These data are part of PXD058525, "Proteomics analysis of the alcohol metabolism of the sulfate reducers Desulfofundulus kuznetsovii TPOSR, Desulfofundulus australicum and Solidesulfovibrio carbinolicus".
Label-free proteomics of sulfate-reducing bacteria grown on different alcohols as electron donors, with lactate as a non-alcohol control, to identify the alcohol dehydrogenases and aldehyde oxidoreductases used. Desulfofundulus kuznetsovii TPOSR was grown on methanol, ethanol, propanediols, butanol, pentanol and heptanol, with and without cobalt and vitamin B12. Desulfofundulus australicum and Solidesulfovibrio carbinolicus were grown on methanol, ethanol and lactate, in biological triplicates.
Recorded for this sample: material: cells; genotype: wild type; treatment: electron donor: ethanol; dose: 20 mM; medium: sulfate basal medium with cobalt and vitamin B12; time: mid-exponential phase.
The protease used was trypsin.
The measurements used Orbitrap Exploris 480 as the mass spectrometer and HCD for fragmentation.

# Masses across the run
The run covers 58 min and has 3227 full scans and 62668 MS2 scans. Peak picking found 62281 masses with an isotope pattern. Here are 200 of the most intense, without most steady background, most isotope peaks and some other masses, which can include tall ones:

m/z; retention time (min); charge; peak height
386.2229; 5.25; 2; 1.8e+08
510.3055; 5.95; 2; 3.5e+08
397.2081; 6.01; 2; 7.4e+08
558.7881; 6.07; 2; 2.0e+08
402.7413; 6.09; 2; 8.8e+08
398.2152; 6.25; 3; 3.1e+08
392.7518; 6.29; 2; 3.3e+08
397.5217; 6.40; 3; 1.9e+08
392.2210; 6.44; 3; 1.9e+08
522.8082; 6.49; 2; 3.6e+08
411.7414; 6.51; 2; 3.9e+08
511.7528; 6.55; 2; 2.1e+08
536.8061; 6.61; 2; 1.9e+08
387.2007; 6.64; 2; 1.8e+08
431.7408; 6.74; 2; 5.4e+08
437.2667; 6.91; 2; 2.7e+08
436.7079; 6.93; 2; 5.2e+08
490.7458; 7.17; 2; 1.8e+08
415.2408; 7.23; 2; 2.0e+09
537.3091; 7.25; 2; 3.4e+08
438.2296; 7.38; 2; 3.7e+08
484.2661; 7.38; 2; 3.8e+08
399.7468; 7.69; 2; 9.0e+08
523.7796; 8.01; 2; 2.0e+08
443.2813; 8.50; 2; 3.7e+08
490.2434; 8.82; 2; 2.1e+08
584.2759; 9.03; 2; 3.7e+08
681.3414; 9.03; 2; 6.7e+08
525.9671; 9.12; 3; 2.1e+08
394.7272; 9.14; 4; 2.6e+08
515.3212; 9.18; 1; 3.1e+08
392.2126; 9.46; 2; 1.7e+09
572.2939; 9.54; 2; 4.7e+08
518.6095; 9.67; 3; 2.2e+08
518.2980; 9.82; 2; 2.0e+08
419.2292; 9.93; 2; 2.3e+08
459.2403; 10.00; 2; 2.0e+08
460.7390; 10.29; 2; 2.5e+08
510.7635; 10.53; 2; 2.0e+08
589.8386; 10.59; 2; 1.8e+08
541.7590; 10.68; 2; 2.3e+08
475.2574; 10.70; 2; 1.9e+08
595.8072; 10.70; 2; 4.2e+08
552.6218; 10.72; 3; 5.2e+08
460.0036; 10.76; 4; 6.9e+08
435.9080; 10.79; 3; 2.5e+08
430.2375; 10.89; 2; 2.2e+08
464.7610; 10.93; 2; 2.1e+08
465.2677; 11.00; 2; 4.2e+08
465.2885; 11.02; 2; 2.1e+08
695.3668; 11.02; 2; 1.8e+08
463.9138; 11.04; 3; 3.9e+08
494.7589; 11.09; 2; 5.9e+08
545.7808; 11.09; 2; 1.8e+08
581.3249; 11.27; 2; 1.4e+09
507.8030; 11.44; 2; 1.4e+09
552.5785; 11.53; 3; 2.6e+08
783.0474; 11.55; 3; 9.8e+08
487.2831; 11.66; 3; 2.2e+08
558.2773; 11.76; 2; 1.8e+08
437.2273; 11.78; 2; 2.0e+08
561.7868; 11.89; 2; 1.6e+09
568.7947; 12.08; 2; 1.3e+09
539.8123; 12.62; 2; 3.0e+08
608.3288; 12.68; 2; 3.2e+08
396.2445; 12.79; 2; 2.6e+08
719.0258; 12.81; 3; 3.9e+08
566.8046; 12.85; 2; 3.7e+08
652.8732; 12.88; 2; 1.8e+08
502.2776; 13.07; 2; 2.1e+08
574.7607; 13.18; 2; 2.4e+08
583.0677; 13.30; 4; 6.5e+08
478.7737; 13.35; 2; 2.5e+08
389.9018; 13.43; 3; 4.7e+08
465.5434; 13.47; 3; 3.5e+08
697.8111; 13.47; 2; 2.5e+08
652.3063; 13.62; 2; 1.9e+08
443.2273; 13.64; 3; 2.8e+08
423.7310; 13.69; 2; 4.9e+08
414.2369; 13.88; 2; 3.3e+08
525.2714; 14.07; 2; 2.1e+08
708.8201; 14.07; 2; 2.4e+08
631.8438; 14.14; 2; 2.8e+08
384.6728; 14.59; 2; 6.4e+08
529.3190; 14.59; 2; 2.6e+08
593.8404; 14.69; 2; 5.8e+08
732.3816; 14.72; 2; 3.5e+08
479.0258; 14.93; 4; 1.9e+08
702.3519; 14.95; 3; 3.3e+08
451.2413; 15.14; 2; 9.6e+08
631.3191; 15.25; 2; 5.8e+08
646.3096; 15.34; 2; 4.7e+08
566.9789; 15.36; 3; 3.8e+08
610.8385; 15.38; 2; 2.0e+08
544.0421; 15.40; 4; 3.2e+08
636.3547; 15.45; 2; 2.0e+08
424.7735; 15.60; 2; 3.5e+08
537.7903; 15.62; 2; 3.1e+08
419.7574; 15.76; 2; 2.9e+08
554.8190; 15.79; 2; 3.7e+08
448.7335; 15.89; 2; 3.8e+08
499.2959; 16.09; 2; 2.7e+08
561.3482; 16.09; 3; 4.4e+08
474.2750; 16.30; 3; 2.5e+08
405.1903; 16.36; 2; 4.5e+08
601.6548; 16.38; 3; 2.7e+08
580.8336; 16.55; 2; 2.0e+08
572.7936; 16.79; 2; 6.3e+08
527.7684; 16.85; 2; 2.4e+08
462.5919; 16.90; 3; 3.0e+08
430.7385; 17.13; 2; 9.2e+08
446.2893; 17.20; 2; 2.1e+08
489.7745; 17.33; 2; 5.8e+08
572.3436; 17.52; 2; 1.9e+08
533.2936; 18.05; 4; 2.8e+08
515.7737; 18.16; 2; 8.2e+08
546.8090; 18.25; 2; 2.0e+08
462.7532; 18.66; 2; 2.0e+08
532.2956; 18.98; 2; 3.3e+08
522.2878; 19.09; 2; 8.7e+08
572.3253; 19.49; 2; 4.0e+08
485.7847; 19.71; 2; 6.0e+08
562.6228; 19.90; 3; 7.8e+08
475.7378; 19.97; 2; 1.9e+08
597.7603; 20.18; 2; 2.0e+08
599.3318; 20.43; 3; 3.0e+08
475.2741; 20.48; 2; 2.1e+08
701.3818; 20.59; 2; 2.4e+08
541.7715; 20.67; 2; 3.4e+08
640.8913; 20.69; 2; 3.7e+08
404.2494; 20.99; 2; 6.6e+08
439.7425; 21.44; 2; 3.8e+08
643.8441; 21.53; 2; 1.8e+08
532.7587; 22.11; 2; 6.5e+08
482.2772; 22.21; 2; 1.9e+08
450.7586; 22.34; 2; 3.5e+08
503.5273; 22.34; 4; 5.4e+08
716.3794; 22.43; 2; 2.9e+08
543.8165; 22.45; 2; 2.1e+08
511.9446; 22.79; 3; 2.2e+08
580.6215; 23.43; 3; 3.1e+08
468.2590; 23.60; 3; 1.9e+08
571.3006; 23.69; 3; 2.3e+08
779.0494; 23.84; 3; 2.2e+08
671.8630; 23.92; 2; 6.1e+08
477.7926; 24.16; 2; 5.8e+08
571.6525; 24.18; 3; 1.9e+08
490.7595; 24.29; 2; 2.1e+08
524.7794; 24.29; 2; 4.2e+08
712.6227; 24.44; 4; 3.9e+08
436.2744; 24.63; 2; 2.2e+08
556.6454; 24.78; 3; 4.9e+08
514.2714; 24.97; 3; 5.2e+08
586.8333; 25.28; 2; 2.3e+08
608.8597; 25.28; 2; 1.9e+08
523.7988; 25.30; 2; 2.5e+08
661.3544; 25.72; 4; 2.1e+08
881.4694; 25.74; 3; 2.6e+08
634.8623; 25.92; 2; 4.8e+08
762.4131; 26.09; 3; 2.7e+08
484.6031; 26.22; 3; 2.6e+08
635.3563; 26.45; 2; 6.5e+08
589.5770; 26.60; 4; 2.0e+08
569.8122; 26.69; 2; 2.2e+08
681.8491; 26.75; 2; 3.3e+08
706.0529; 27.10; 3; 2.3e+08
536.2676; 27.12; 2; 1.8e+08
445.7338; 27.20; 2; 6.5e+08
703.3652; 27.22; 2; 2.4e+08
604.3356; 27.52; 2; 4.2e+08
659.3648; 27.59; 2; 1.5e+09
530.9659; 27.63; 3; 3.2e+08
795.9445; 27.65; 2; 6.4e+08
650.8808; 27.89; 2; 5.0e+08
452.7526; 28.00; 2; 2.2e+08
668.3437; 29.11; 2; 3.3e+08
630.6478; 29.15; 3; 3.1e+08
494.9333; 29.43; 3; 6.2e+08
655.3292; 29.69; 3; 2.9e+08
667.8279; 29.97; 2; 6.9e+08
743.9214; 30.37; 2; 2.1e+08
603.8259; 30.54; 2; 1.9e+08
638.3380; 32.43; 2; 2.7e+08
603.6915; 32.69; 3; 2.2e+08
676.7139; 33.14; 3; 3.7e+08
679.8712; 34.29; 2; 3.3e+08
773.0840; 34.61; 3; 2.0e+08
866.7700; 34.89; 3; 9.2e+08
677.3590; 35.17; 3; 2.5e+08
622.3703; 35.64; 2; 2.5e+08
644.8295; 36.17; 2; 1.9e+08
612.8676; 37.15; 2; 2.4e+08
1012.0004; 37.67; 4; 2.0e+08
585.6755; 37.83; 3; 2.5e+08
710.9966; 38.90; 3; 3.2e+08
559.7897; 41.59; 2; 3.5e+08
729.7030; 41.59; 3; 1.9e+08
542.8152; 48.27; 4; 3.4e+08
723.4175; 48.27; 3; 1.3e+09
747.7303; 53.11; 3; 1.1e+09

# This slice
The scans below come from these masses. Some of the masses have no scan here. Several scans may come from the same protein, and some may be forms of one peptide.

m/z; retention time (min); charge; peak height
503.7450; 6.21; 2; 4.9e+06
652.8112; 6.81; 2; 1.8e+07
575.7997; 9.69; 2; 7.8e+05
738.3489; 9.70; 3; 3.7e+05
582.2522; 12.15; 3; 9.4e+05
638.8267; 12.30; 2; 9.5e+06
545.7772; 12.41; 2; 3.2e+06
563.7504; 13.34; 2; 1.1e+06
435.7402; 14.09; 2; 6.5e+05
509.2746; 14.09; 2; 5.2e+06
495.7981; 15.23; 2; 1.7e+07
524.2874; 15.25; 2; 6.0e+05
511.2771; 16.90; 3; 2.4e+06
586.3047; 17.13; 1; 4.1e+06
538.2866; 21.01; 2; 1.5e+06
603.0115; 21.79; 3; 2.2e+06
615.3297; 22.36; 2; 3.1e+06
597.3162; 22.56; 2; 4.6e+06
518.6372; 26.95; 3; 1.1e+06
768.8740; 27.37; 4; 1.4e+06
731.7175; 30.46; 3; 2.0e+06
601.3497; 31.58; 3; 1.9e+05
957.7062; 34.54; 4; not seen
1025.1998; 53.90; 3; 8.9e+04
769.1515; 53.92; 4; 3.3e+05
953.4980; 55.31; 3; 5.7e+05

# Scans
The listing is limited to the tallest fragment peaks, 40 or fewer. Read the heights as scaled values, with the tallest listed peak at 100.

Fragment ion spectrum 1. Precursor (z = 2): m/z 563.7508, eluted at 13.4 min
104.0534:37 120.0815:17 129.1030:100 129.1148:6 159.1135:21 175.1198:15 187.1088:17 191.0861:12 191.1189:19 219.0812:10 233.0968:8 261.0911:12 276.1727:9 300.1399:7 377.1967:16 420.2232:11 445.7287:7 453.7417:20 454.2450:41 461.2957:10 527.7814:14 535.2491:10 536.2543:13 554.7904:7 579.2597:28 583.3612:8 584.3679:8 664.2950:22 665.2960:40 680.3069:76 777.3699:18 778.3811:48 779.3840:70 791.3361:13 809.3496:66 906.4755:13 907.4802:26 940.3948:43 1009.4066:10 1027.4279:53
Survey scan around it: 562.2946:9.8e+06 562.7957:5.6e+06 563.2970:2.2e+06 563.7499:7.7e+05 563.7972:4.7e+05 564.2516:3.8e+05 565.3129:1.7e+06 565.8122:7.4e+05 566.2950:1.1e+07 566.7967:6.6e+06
Top candidate: VSMETSDAMR
Conf.: 99%
From: Methyl-accepting chemotaxis protein (C3Y92_15745, A0A4P6HPI9, Solidesulfovibrio carbinolicus)
Ions assigned:
175.1198	y1 +R
377.1967	y3 +AM
579.2597	y5 +SD
680.3069	y6 +T
809.3496	y7 +E
940.3948	y8 +M
1027.4279	y9 +S
187.1088	b2 +VS
791.3361	y7-H2O
1009.4066	y9-H2O
300.1399	b3-H2O
159.1135	a2
191.0861	int SM-CO
219.0812	int SM
233.0968	int ME-CO
261.0911	int ME
104.0534	immonium M
129.1148	immonium R

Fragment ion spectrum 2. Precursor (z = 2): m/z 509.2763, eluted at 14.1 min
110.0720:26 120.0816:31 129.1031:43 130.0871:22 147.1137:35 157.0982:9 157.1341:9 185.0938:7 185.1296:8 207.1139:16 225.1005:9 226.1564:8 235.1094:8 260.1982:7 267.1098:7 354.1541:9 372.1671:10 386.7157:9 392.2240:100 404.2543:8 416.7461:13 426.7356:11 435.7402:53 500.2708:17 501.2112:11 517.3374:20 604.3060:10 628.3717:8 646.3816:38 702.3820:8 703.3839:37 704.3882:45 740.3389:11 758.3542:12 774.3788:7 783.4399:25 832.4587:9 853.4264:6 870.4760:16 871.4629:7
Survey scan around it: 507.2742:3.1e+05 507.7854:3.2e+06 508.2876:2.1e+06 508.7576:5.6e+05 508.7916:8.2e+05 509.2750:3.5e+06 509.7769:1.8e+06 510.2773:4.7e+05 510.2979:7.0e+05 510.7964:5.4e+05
Top candidate: FSHELGSLK
Conf.: 99%
From: Methyl-accepting chemotaxis protein (C3Y92_15745, A0A4P6HPI9, Solidesulfovibrio carbinolicus)
Ions assigned:
147.1137	y1 +K
260.1982	y2 +L
404.2543	y4 +GS
517.3374	y5 +L
646.3816	y6 +E
783.4399	y7 +H
392.2240	y7^2
870.4760	y8 +S
435.7402	y8^2
235.1094	b2 +FS
372.1671	b3 +H
501.2112	b4 +E
758.3542	b7 +LGS
129.1031	y1-H2O
130.0871	y1-NH3
628.3717	y6-H2O
426.7356	y8-H2O^2
354.1541	b3-H2O
740.3389	b7-H2O
853.4264	b8-H2O
207.1139	a2
500.2708	parent-H2O^2
225.1005	int SH
267.1098	int HE
110.0720	immonium H
120.0816	immonium F

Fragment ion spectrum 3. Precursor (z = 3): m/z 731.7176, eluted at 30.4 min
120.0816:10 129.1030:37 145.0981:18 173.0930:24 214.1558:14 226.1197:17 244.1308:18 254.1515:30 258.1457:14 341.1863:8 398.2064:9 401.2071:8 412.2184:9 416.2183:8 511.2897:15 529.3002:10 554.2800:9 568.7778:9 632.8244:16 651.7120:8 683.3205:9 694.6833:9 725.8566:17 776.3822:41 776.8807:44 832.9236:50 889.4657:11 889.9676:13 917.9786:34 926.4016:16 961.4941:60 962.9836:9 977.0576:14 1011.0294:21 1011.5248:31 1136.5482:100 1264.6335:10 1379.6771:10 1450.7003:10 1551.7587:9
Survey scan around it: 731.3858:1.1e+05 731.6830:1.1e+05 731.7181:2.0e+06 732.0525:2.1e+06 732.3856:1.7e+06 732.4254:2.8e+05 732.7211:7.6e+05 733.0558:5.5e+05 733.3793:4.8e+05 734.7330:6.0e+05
Top candidate: ATVSGILTADKPINEEMFTR
Conf.: 99%
From: Methyl-accepting chemotaxis protein (C3Y92_15745, A0A4P6HPI9, Solidesulfovibrio carbinolicus)
Ions assigned:
554.2800	y4
683.3205	y5 +E
926.4016	y7 +NE
1136.5482	y9 +PI
568.7778	y9^2
1264.6335	y10 +K
632.8244	y10^2
1379.6771	y11 +D
1450.7003	y12 +A
725.8566	y12^2
1551.7587	y13 +T
776.3822	y13^2
832.9236	y14^2 +L
889.4657	y15^2 +I
917.9786	y16^2 +G
961.4941	y17^2 +S
1011.0294	y18^2 +V
173.0930	b2 +AT
416.2183	b5 +VSG
529.3002	b6 +I
254.1515	b3-H2O
341.1863	b4-H2O
398.2064	b5-H2O
511.2897	b6-H2O
145.0981	a2
244.1308	int DK
258.1457	int SGI
401.2071	int LTAD
412.2184	int ADKP
120.0816	immonium F
776.8807	y13^2+i
889.9676	y15^2+i
1011.5248	y18^2+i

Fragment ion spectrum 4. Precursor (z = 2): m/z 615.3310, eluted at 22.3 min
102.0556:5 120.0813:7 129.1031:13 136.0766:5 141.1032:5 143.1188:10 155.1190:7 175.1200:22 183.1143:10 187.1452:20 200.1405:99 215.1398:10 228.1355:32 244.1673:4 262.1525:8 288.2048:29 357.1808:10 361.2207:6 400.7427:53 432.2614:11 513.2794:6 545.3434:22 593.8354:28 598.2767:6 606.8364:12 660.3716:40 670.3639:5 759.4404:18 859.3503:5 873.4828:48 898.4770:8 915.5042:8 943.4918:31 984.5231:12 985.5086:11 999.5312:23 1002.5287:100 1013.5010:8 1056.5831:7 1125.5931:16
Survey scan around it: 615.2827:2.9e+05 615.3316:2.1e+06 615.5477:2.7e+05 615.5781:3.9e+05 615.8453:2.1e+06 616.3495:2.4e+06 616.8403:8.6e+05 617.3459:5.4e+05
Top candidate: NIENVDLAVSR
Conf.: 99%
From: Methyl-accepting chemotaxis protein (C3Y92_15745, A0A4P6HPI9, Solidesulfovibrio carbinolicus)
Ions assigned:
175.1200	y1 +R
262.1525	y2 +S
361.2207	y3 +V
432.2614	y4 +A
545.3434	y5 +L
660.3716	y6 +D
759.4404	y7 +V
873.4828	y8 +N
1002.5287	y9 +E
228.1355	b2 +NI
357.1808	b3 +E
984.5231	y9-H2O
985.5086	y9-NH3
200.1405	a2
102.0556	immonium E

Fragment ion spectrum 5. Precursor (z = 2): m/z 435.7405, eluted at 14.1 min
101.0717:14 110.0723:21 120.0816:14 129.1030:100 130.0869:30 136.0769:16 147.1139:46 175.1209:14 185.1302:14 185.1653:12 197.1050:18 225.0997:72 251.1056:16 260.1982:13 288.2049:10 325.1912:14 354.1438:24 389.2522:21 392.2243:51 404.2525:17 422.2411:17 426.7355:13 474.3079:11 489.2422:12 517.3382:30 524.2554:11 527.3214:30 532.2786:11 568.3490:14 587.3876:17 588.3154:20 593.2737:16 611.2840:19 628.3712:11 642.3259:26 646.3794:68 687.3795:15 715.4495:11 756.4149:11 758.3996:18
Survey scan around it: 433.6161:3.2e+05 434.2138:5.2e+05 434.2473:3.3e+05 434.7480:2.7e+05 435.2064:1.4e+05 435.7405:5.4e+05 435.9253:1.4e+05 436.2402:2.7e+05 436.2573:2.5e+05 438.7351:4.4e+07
Relative to scan 2, the neutral mass is about 147.07 Da lighter. The two peak together, so the shorter may have broken off the longer in the ion source. Recurring here: scan 2's y1, y2, y4, y5, y6 and y7^2. Moved by the same mass: scan 2's b3 to 225.0997 (b2 here), b4 to 354.1438 (b3 here), b7 to 611.2840 (b6 here).
Top candidate: SHELGSLK
Conf.: 99%
From: Methyl-accepting chemotaxis protein (C3Y92_15745, A0A4P6HPI9, Solidesulfovibrio carbinolicus)
Ions assigned:
147.1139	y1 +K
260.1982	y2 +L
404.2525	y4 +GS
517.3382	y5 +L
646.3794	y6 +E
392.2243	y7^2 +H
225.0997	b2 +SH
354.1438	b3 +E
524.2554	b5 +LG
611.2840	b6 +S
129.1030	y1-H2O
130.0869	y1-NH3
628.3712	y6-H2O
593.2737	b6-H2O
197.1050	a2
426.7355	parent-H2O^2
110.0723	immonium H

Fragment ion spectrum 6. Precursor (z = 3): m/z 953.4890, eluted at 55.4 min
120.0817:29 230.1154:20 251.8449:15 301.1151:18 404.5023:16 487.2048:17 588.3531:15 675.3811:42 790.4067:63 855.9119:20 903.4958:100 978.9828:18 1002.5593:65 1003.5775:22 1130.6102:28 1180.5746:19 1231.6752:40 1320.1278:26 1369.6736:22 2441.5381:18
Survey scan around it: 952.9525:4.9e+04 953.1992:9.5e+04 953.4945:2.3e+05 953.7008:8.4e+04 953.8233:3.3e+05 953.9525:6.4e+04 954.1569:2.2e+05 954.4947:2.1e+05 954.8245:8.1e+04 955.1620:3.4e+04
Top candidate: EGNFGINGKDFFSTITQVIDSLNSVR
Conf.: 90%
From: Methyl-accepting chemotaxis protein (C3Y92_15745, A0A4P6HPI9, Solidesulfovibrio carbinolicus)
Ions assigned:
588.3531	y5
675.3811	y6 +S
790.4067	y7 +D
903.4958	y8 +I
1002.5593	y9 +V
1130.6102	y10 +Q
1231.6752	y11 +T
301.1151	b3 +EGN
855.9119	b16-H2O^2
230.1154	int TQ
120.0817	immonium F

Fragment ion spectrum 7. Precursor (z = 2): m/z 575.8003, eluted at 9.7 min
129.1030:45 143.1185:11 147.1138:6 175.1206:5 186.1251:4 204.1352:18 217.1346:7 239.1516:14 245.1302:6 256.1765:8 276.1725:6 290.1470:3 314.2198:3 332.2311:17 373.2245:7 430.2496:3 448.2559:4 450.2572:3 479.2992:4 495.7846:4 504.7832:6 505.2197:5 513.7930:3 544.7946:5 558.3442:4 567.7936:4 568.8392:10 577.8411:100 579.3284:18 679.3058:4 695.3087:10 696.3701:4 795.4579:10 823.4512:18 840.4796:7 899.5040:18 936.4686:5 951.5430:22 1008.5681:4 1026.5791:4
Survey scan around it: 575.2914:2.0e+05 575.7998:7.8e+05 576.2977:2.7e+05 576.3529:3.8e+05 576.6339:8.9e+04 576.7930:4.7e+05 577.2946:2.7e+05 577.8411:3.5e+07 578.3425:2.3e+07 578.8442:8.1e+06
Top candidate: SKEGNFGINGK
Conf.: 60%
From: Methyl-accepting chemotaxis protein (C3Y92_15745, A0A4P6HPI9, Solidesulfovibrio carbinolicus), if the peptide is right
Ions assigned:
147.1138	y1 +K
204.1352	y2 +G
129.1030	y1-H2O
186.1251	y2-H2O

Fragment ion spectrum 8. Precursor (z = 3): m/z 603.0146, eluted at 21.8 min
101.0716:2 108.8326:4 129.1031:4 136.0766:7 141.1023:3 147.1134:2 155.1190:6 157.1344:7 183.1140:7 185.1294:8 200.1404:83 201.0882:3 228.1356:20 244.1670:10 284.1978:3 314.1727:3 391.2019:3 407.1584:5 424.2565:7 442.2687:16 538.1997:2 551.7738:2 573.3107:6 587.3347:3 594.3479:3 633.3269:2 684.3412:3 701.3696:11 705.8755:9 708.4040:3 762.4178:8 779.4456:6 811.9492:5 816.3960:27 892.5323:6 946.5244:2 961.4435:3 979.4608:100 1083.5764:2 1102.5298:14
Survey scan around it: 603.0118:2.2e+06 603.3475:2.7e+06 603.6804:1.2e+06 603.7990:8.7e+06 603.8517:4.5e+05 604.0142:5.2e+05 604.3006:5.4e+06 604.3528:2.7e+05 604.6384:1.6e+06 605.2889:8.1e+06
Top candidate: ALVLGAQAHSILDENKK
Conf.: 90%
From: Methyl-accepting chemotaxis protein (C3Y92_15745, A0A4P6HPI9, Solidesulfovibrio carbinolicus)
Ions assigned:
147.1134	y1 +K
633.3269	y5
946.5244	y8 +SIL
1083.5764	y9 +H
705.8755	y13^2
762.4178	y14^2 +L
811.9492	y15^2 +V
185.1294	b2 +AL
284.1978	b3 +V
129.1031	y1-H2O
701.3696	b14-NH3^2
157.1344	a2
101.0716	immonium Q
Apparently also in the isolation window: NIYDQMPTPK (2+), giving b2 228.1356, y2 244.1670, b3 391.2019, y4 442.2687, y5 573.3107, y7 816.3960, y8 979.4608

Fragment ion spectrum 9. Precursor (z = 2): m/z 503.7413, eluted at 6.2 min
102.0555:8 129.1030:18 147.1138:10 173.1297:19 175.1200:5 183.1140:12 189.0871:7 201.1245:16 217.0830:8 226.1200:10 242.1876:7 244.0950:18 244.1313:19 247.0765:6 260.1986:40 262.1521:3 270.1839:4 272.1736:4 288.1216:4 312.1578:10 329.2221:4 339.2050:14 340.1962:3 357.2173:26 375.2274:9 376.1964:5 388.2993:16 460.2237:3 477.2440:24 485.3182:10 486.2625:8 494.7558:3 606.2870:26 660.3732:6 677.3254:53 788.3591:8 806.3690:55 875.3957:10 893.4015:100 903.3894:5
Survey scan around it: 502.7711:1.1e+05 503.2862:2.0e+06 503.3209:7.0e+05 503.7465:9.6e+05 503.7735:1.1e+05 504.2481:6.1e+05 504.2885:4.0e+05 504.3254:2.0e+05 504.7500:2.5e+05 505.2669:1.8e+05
Top candidate: ISEAETNSR
Conf.: 90%
From: Methyl-accepting chemotaxis protein (C3Y92_15745, A0A4P6HPI9, Solidesulfovibrio carbinolicus)
Ions assigned:
175.1200	y1 +R
262.1521	y2 +S
376.1964	y3 +N
477.2440	y4 +T
606.2870	y5 +E
677.3254	y6 +A
806.3690	y7 +E
893.4015	y8 +S
201.1245	b2 +IS
788.3591	y7-H2O
875.3957	y8-H2O
183.1140	b2-H2O
312.1578	b3-H2O
173.1297	a2
189.0871	int SE-CO
217.0830	int SE
288.1216	int SEA
102.0555	immonium E

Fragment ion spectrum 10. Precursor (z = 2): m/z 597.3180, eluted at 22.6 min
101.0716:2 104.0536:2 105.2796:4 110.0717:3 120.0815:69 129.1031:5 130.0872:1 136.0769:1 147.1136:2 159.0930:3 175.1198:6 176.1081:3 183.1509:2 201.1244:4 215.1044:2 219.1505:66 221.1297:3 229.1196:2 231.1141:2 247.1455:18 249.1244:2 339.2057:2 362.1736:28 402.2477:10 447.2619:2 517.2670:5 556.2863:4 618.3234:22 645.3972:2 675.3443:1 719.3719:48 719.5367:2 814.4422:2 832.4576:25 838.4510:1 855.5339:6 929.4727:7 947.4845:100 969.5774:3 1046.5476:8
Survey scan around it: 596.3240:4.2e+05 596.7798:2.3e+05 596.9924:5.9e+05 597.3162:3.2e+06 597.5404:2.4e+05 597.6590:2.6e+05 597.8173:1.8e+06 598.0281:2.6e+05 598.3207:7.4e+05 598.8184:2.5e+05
Top candidate: FVDLTTDQVR
Conf.: 99%
From: Methyl-accepting chemotaxis protein (C3Y92_15745, A0A4P6HPI9, Solidesulfovibrio carbinolicus)
Ions assigned:
175.1198	y1 +R
402.2477	y3 +QV
618.3234	y5 +TD
719.3719	y6 +T
832.4576	y7 +L
947.4845	y8 +D
1046.5476	y9 +V
247.1455	b2 +FV
362.1736	b3 +D
814.4422	y7-H2O
929.4727	y8-H2O
219.1505	a2
201.1244	int DL-CO
215.1044	int VD
229.1196	int DL
101.0716	immonium Q
120.0815	immonium F

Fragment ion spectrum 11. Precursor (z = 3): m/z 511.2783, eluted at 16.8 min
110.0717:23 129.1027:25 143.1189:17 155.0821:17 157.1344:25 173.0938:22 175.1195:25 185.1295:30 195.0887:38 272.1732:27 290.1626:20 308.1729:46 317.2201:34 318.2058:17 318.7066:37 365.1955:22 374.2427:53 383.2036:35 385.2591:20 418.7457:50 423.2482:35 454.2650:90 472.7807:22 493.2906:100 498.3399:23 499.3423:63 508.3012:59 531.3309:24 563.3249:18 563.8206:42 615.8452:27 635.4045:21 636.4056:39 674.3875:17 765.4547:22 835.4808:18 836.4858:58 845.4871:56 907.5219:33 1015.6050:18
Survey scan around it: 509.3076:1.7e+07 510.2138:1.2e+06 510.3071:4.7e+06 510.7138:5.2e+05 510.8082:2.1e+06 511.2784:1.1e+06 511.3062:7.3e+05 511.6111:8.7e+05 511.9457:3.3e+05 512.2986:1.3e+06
Top candidate: EATSQAVSNIEKVR
Conf.: 90%
From: Methyl-accepting chemotaxis protein (C3Y92_15745, A0A4P6HPI9, Solidesulfovibrio carbinolicus)
Ions assigned:
175.1195	y1 +R
531.3309	y4 +EKV
845.4871	y7 +SNI
423.2482	y7^2
472.7807	y8^2 +V
1015.6050	y9 +A
508.3012	y9^2
615.8452	y11^2 +SQ
385.2591	y3-NH3
563.3249	y10-H2O^2
563.8206	y10-NH3^2
173.0938	a2

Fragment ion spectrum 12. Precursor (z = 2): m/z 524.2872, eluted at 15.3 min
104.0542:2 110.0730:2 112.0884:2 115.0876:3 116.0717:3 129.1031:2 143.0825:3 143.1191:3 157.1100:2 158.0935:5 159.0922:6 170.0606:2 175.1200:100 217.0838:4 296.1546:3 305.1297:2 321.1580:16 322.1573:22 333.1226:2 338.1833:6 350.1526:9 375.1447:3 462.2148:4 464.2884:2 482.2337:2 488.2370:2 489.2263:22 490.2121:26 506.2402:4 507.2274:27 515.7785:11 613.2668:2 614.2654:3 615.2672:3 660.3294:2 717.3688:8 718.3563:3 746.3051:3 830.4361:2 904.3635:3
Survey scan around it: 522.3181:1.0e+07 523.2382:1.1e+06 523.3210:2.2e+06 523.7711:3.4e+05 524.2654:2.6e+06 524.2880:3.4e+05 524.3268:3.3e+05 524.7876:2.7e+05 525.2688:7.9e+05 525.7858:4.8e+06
Top candidate: NDMTLLGKR
Conf.: 60%
From: Methyl-accepting chemotaxis protein (C3Y92_15745, A0A4P6HPI9, Solidesulfovibrio carbinolicus), if the peptide is right
Ions assigned:
175.1200	y1 +R
157.1100	y1-H2O
158.0935	y1-NH3
333.1226	a3
515.7785	parent-NH3^2
104.0542	immonium M
112.0884	immonium R-NH3

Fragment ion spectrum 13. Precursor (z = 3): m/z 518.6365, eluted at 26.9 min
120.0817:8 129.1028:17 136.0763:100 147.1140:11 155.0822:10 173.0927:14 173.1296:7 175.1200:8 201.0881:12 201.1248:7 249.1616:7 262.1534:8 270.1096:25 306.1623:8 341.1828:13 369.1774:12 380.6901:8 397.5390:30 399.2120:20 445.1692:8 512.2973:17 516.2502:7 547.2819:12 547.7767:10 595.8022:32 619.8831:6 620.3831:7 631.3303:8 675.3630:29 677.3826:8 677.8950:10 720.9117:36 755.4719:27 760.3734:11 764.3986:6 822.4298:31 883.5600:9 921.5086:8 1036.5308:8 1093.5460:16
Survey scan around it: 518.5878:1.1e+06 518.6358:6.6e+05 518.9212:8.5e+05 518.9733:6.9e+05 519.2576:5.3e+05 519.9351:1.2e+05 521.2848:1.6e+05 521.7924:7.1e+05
Top candidate: LSDNQIKPVIDALK
Conf.: 90%
From: Methyl-accepting chemotaxis protein (C3Y92_15745, A0A4P6HPI9, Solidesulfovibrio carbinolicus)
Ions assigned:
147.1140	y1 +K
755.4719	y7
883.5600	y8 +K
619.8831	y11^2 +NQI
720.9117	y13^2 +SD
201.1248	b2 +LS
129.1028	y1-H2O
173.1296	a2
620.3831	y11^2+i

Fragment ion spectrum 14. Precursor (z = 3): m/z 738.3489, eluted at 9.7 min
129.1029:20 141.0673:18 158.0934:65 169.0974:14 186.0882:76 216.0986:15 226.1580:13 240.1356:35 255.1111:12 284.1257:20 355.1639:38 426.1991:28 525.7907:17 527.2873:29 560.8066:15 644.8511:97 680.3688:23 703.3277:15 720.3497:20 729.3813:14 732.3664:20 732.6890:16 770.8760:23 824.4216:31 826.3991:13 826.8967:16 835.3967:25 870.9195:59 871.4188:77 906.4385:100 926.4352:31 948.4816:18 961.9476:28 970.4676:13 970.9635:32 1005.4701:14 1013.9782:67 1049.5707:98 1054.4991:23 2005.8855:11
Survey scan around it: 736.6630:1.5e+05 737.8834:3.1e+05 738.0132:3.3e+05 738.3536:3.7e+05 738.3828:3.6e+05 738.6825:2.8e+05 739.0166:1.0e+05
Top candidate: NASQAAETADQAKHQAQEGEK with an M+1 precursor
Conf.: 90%
From: Methyl-accepting chemotaxis protein (C3Y92_15745, A0A4P6HPI9, Solidesulfovibrio carbinolicus)
Ions assigned:
926.4352	y8
720.3497	y13^2
770.8760	y14^2 +T
835.3967	y15^2 +E
870.9195	y16^2 +A
906.4385	y17^2 +A
970.4676	y18^2 +Q
1013.9782	y19^2 +S
186.0882	b2 +NA
129.1029	y1-H2O
826.3991	y15-H2O^2
961.9476	y18-NH3^2
1005.4701	y19-NH3^2
255.1111	b3-H2O
703.3277	b14-H2O^2
158.0934	a2
216.0986	int SQ
826.8967	y15-H2O^2+i
871.4188	y16^2+i
970.9635	y18^2+i

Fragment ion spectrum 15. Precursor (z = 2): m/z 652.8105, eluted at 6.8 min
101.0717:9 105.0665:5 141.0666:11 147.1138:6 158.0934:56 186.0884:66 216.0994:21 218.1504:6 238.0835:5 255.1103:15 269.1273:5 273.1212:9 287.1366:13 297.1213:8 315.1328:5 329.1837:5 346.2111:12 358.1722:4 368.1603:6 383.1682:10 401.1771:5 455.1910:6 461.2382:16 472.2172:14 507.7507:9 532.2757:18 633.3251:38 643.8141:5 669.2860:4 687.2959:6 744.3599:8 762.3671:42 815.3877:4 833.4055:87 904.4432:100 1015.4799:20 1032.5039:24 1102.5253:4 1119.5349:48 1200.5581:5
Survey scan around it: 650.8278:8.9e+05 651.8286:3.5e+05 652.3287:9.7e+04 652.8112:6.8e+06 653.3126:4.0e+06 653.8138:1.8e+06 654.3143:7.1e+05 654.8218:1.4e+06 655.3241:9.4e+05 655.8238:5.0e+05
Top candidate: NASQAAETADQAK
Conf.: 99%
From: Methyl-accepting chemotaxis protein (C3Y92_15745, A0A4P6HPI9, Solidesulfovibrio carbinolicus)
Ions assigned:
147.1138	y1 +K
218.1504	y2 +A
346.2111	y3 +Q
461.2382	y4 +D
532.2757	y5 +A
633.3251	y6 +T
762.3671	y7 +E
833.4055	y8 +A
904.4432	y9 +A
1032.5039	y10 +Q
1119.5349	y11 +S
186.0884	b2 +NA
273.1212	b3 +S
401.1771	b4 +Q
472.2172	b5 +A
329.1837	y3-NH3
744.3599	y7-H2O
815.3877	y8-H2O
1015.4799	y10-NH3
507.7507	y10-H2O^2
255.1103	b3-H2O
383.1682	b4-H2O
455.1910	b5-NH3
158.0934	a2
216.0994	int SQ
269.1273	int ASQ-H2O
287.1366	int ASQ
315.1328	int ADQ
358.1722	int ASQA
101.0717	immonium Q

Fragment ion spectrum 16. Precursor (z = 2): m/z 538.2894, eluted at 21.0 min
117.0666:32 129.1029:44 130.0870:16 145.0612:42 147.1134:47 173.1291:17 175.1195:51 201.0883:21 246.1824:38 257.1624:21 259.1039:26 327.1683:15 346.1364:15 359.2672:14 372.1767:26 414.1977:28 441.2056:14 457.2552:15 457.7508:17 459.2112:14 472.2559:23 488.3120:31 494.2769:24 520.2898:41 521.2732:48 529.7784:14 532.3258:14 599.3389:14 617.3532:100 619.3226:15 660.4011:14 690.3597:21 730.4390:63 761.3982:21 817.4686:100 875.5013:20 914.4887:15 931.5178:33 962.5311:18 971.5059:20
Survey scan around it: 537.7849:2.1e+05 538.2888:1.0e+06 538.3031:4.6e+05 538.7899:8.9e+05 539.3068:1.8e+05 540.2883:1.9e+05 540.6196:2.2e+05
Top candidate: SGNSLEEIVK
Conf.: 99%
From: Methyl-accepting chemotaxis protein (C3Y92_15745, A0A4P6HPI9, Solidesulfovibrio carbinolicus)
Ions assigned:
147.1134	y1 +K
246.1824	y2 +V
359.2672	y3 +I
488.3120	y4 +E
617.3532	y5 +E
730.4390	y6 +L
817.4686	y7 +S
931.5178	y8 +N
145.0612	b2 +SG
259.1039	b3 +N
346.1364	b4 +S
129.1029	y1-H2O
130.0870	y1-NH3
599.3389	y5-H2O
914.4887	y8-NH3
457.2552	y8-H2O^2
457.7508	y8-NH3^2
971.5059	y9-NH3
441.2056	b5-H2O
117.0666	a2
529.7784	parent-NH3^2
372.1767	int LEE
459.2112	int SLEE

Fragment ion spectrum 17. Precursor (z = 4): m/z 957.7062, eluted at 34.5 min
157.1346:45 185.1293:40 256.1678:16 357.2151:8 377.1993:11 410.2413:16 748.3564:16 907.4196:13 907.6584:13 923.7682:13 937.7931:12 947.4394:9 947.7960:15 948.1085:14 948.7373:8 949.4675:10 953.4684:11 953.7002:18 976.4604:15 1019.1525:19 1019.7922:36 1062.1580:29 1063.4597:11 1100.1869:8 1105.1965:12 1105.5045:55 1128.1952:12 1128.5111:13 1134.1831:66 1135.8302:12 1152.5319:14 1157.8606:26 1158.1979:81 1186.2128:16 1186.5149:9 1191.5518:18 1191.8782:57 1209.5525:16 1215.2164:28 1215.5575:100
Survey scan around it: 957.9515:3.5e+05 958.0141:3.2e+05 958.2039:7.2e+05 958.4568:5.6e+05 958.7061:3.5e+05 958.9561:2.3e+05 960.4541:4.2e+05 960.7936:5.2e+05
Top candidate: AIATASEEQSATSEEINRSIEDVNRVSMETSDAMR
Conf.: 90%
From: Methyl-accepting chemotaxis protein (C3Y92_15745, A0A4P6HPI9, Solidesulfovibrio carbinolicus)
Ions assigned:
377.1993	y3 +AMR
748.3564	y13^2
923.7682	y24^3
947.4394	y25^3 +A
976.4604	y26^3 +S
1019.1525	y27^3 +Q
1062.1580	y28^3 +E
1134.1831	y30^3 +SE
1157.8606	y31^3 +A
1191.5518	y32^3 +T
1215.2164	y33^3 +A
185.1293	b2 +AI
256.1678	b3 +A
357.2151	b4 +T
410.2413	b5-H2O
157.1346	a2
1158.1979	y31^3+i
1191.8782	y32^3+i
1215.5575	y33^3+i

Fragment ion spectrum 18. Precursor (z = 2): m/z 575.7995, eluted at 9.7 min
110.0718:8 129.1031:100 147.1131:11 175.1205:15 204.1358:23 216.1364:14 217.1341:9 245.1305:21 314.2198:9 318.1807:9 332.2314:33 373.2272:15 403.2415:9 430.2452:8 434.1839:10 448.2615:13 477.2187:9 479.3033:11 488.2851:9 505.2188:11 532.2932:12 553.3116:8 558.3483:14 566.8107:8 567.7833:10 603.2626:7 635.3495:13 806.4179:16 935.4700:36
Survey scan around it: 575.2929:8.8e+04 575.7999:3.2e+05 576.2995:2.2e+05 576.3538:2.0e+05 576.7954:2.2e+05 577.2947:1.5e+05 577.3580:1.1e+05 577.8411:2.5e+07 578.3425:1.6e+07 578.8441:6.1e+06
Top candidate: SKEGNFGINGK
Conf.: 99%
From: Methyl-accepting chemotaxis protein (C3Y92_15745, A0A4P6HPI9, Solidesulfovibrio carbinolicus)
Ions assigned:
147.1131	y1 +K
204.1358	y2 +G
318.1807	y3 +N
488.2851	y5 +GI
635.3495	y6 +F
806.4179	y8 +GN
935.4700	y9 +E
532.2932	y10^2 +K
216.1364	b2 +SK
129.1031	y1-H2O

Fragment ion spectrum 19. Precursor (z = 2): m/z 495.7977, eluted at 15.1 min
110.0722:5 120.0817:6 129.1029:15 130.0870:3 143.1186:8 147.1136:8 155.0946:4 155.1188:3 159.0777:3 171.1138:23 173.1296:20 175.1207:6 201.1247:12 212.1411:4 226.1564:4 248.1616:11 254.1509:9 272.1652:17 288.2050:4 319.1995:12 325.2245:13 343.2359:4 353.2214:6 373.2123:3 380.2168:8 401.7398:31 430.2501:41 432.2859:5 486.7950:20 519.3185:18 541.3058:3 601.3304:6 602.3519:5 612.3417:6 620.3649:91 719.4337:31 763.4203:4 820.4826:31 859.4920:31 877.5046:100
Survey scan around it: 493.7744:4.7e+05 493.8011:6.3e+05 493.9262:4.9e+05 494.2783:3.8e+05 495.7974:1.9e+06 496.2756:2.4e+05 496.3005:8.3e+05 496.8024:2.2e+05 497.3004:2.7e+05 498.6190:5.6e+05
Top candidate: IGTVTSLATK
Conf.: 99%
From: Methyl-accepting chemotaxis protein (C3Y92_15745, A0A4P6HPI9, Solidesulfovibrio carbinolicus)
Ions assigned:
147.1136	y1 +K
248.1616	y2 +T
319.1995	y3 +A
432.2859	y4 +L
519.3185	y5 +S
620.3649	y6 +T
719.4337	y7 +V
820.4826	y8 +T
877.5046	y9 +G
171.1138	b2 +IG
272.1652	b3 +T
129.1029	y1-H2O
130.0870	y1-NH3
602.3519	y6-H2O
401.7398	y8-H2O^2
859.4920	y9-H2O
430.2501	y9-H2O^2
254.1509	b3-H2O
353.2214	b4-H2O
541.3058	b6-H2O
143.1186	a2
486.7950	parent-H2O^2
159.0777	int GT
173.1296	int TV-CO
201.1247	int TV
373.2123	int TSLA

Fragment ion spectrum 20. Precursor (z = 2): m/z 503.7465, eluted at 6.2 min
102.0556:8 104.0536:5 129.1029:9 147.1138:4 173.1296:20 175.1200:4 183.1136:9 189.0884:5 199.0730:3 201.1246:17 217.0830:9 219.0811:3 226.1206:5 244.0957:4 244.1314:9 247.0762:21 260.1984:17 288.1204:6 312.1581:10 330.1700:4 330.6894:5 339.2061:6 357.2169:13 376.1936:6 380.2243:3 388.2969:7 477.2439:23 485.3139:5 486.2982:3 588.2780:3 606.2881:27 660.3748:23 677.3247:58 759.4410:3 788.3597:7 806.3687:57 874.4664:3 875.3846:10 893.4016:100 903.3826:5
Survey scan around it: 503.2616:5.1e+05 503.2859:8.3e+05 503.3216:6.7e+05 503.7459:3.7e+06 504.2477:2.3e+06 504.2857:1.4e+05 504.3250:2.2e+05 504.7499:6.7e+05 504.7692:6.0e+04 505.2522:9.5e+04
The same precursor as scan 9 and at about the same time. The peaks in common include scan 9's b2, y1, y3, y4, y5, y6, y7 and y8.
Top candidate: ISEAETNSR
Conf.: 99%
From: Methyl-accepting chemotaxis protein (C3Y92_15745, A0A4P6HPI9, Solidesulfovibrio carbinolicus)
Ions assigned:
175.1200	y1 +R
376.1936	y3 +NS
477.2439	y4 +T
606.2881	y5 +E
677.3247	y6 +A
806.3687	y7 +E
893.4016	y8 +S
201.1246	b2 +IS
330.1700	b3 +E
588.2780	y5-H2O
788.3597	y7-H2O
875.3846	y8-H2O
183.1136	b2-H2O
312.1581	b3-H2O
173.1296	a2
189.0884	int SE-CO
199.0730	int SE-H2O
217.0830	int SE
288.1204	int SEA
102.0556	immonium E

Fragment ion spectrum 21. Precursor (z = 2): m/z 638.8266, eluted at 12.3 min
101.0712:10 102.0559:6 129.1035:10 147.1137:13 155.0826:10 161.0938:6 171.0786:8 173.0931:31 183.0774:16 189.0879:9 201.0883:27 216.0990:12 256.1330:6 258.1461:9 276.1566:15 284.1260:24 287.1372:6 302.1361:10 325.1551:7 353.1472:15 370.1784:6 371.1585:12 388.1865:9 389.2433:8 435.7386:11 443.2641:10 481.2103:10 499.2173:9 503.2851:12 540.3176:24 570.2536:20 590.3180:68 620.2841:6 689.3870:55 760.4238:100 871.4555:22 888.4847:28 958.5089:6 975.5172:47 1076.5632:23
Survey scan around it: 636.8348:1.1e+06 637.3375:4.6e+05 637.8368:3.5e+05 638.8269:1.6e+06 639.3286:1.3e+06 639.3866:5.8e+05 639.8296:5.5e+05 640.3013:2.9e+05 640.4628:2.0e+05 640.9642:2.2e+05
Relative to scan 11, this peptide measures about 255.17 Da lighter. Shifted by that mass: that scan's y4 to 276.1566 (y2 here), y7 to 590.3180 (y5 here), y9 to 760.4238 (y7 here).
Top candidate: EATSQAVSNIEK
Conf.: 99%
From: Methyl-accepting chemotaxis protein (C3Y92_15745, A0A4P6HPI9, Solidesulfovibrio carbinolicus)
Ions assigned:
147.1137	y1 +K
276.1566	y2 +E
389.2433	y3 +I
503.2851	y4 +N
590.3180	y5 +S
689.3870	y6 +V
760.4238	y7 +A
888.4847	y8 +Q
975.5172	y9 +S
1076.5632	y10 +T
201.0883	b2 +EA
302.1361	b3 +T
129.1035	y1-H2O
258.1461	y2-H2O
871.4555	y8-NH3
435.7386	y8-H2O^2
183.0774	b2-H2O
284.1260	b3-H2O
371.1585	b4-H2O
499.2173	b5-H2O
570.2536	b6-H2O
102.0559	a1
173.0931	a2
161.0938	int TS-CO
171.0786	int TS-H2O
189.0879	int TS
216.0990	int SQ
287.1372	int SQA
388.1865	int ATSQ
101.0712	immonium Q

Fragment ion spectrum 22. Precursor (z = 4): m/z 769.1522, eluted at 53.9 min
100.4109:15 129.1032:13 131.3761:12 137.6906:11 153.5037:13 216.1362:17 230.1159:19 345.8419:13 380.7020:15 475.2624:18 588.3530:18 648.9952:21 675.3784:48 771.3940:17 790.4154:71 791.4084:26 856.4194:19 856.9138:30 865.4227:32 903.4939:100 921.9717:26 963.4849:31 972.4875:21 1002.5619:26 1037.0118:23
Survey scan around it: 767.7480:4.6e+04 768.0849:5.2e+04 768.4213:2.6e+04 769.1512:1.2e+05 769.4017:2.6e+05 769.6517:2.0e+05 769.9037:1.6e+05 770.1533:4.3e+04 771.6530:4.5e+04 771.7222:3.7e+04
Compared with scan 6, this peptide measures about 215.13 Da heavier. The peaks in common include that scan's y5, y6, y7, y8 and y9.
Top candidate: SKEGNFGINGKDFFSTITQVIDSLNSVR
Conf.: 90%
From: Methyl-accepting chemotaxis protein (C3Y92_15745, A0A4P6HPI9, Solidesulfovibrio carbinolicus)
Ions assigned:
475.2624	y4
588.3530	y5 +L
675.3784	y6 +S
790.4154	y7 +D
903.4939	y8 +I
1002.5619	y9 +V
216.1362	b2 +SK
771.3940	b14^2
865.4227	b16^2 +ST
921.9717	b17^2 +I
972.4875	b18^2 +T
856.4194	b16-H2O^2
856.9138	b16-NH3^2
963.4849	b18-H2O^2
230.1159	int TQ

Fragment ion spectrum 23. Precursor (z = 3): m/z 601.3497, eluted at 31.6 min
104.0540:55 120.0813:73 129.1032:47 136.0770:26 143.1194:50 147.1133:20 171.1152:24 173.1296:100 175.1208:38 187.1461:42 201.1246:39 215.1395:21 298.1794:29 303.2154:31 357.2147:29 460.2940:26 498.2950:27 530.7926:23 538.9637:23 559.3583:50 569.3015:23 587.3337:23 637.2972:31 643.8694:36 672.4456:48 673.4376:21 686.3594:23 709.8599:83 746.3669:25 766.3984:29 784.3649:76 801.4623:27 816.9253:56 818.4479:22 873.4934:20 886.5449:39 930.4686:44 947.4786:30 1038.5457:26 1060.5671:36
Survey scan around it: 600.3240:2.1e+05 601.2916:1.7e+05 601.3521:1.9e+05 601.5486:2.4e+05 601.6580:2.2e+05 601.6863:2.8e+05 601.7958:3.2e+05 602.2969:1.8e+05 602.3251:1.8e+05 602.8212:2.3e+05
Top candidate: SLTTIIILETAKENAGK
Conf.: 90%
From: Methyl-accepting chemotaxis protein (C3Y92_15745, A0A4P6HPI9, Solidesulfovibrio carbinolicus)
Ions assigned:
147.1133	y1 +K
818.4479	y8
947.4786	y9 +E
1060.5671	y10 +L
530.7926	y10^2
587.3337	y11^2 +I
643.8694	y12^2 +I
801.4623	y15^2 +TTI
201.1246	b2 +SL
129.1032	y1-H2O
930.4686	y9-NH3
498.2950	b5-H2O
173.1296	a2

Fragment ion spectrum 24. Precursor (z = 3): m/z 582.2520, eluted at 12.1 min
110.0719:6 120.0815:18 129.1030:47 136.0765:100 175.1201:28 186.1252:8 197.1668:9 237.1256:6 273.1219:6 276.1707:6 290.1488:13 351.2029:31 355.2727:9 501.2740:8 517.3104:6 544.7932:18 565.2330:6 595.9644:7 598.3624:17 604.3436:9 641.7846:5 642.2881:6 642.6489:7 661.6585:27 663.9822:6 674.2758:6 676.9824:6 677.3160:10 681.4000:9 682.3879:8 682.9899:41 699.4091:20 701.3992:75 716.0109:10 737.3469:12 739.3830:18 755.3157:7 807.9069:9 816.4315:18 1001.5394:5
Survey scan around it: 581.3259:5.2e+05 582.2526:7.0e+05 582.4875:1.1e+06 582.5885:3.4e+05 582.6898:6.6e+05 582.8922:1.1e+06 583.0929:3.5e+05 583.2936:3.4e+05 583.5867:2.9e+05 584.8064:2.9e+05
Top candidate: unknown

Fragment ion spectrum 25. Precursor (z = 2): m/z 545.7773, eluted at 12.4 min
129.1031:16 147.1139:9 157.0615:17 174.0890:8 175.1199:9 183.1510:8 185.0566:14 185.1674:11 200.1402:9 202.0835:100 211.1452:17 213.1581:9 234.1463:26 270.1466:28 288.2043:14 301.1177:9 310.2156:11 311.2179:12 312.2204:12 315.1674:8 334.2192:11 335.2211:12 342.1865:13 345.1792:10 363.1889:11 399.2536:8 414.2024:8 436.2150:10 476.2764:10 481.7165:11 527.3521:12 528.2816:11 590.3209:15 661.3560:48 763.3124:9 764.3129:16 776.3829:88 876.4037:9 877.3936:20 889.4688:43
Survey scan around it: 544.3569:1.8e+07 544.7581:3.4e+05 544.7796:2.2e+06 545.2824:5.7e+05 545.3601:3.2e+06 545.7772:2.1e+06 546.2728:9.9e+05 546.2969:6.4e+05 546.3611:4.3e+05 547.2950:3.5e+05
Top candidate: SNIDANLESK
Conf.: 99%
From: Methyl-accepting chemotaxis protein (C3Y92_15745, A0A4P6HPI9, Solidesulfovibrio carbinolicus)
Ions assigned:
147.1139	y1 +K
234.1463	y2 +S
363.1889	y3 +E
476.2764	y4 +L
590.3209	y5 +N
661.3560	y6 +A
776.3829	y7 +D
889.4688	y8 +I
202.0835	b2 +SN
315.1674	b3 +I
129.1031	y1-H2O
345.1792	y3-H2O
185.0566	b2-NH3
174.0890	a2
301.1177	int DAN
414.2024	int NIDA

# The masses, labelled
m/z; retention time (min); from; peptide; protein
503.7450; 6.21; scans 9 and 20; ISEAETNSR; Methyl-accepting chemotaxis protein (A0A4P6HPI9)
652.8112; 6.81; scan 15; NASQAAETADQAK; Methyl-accepting chemotaxis protein (A0A4P6HPI9)
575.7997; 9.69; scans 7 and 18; SKEGNFGINGK; Methyl-accepting chemotaxis protein (A0A4P6HPI9)
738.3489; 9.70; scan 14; NASQAAETADQAKHQAQEGEK with an M+1 precursor; Methyl-accepting chemotaxis protein (A0A4P6HPI9)
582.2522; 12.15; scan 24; no label; -
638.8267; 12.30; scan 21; EATSQAVSNIEK; Methyl-accepting chemotaxis protein (A0A4P6HPI9)
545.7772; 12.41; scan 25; SNIDANLESK; Methyl-accepting chemotaxis protein (A0A4P6HPI9)
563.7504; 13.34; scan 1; VSMETSDAMR; Methyl-accepting chemotaxis protein (A0A4P6HPI9)
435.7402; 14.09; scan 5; SHELGSLK; Methyl-accepting chemotaxis protein (A0A4P6HPI9)
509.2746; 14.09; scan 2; FSHELGSLK; Methyl-accepting chemotaxis protein (A0A4P6HPI9)
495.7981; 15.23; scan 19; IGTVTSLATK; Methyl-accepting chemotaxis protein (A0A4P6HPI9)
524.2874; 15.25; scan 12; NDMTLLGKR (uncertain); Methyl-accepting chemotaxis protein (A0A4P6HPI9), if the peptide is right
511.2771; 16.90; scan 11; EATSQAVSNIEKVR; Methyl-accepting chemotaxis protein (A0A4P6HPI9)
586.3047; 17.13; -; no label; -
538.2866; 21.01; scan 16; SGNSLEEIVK; Methyl-accepting chemotaxis protein (A0A4P6HPI9)
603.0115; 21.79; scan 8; ALVLGAQAHSILDENKK; Methyl-accepting chemotaxis protein (A0A4P6HPI9)
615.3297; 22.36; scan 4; NIENVDLAVSR; Methyl-accepting chemotaxis protein (A0A4P6HPI9)
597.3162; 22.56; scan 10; FVDLTTDQVR; Methyl-accepting chemotaxis protein (A0A4P6HPI9)
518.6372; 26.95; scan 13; LSDNQIKPVIDALK; Methyl-accepting chemotaxis protein (A0A4P6HPI9)
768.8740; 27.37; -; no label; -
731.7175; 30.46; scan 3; ATVSGILTADKPINEEMFTR; Methyl-accepting chemotaxis protein (A0A4P6HPI9)
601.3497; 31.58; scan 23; SLTTIIILETAKENAGK; Methyl-accepting chemotaxis protein (A0A4P6HPI9)
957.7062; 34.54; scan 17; AIATASEEQSATSEEINRSIEDVNRVSMETSDAMR; Methyl-accepting chemotaxis protein (A0A4P6HPI9)
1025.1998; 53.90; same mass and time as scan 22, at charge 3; SKEGNFGINGKDFFSTITQVIDSLNSVR; Methyl-accepting chemotaxis protein (A0A4P6HPI9)
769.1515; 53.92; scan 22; SKEGNFGINGKDFFSTITQVIDSLNSVR; Methyl-accepting chemotaxis protein (A0A4P6HPI9)
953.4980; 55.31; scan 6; EGNFGINGKDFFSTITQVIDSLNSVR; Methyl-accepting chemotaxis protein (A0A4P6HPI9)

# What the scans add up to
- Scans 1, 2, 3, 4, 5, 6, 8, 9, 10, 11, 13, 14, 15, 16, 17, 18, 19, 20, 21, 22, 23 and 25: 21 peptides of Methyl-accepting chemotaxis protein (C3Y92_15745, A0A4P6HPI9, Solidesulfovibrio carbinolicus). These scans cover residues 133-146, 156-169, 211-227, 230-249, 255-281, 299-326, 400-408, 422-430, 520-540 and 643-718 of its 760 residues. Scans 7 and 12 may belong here too.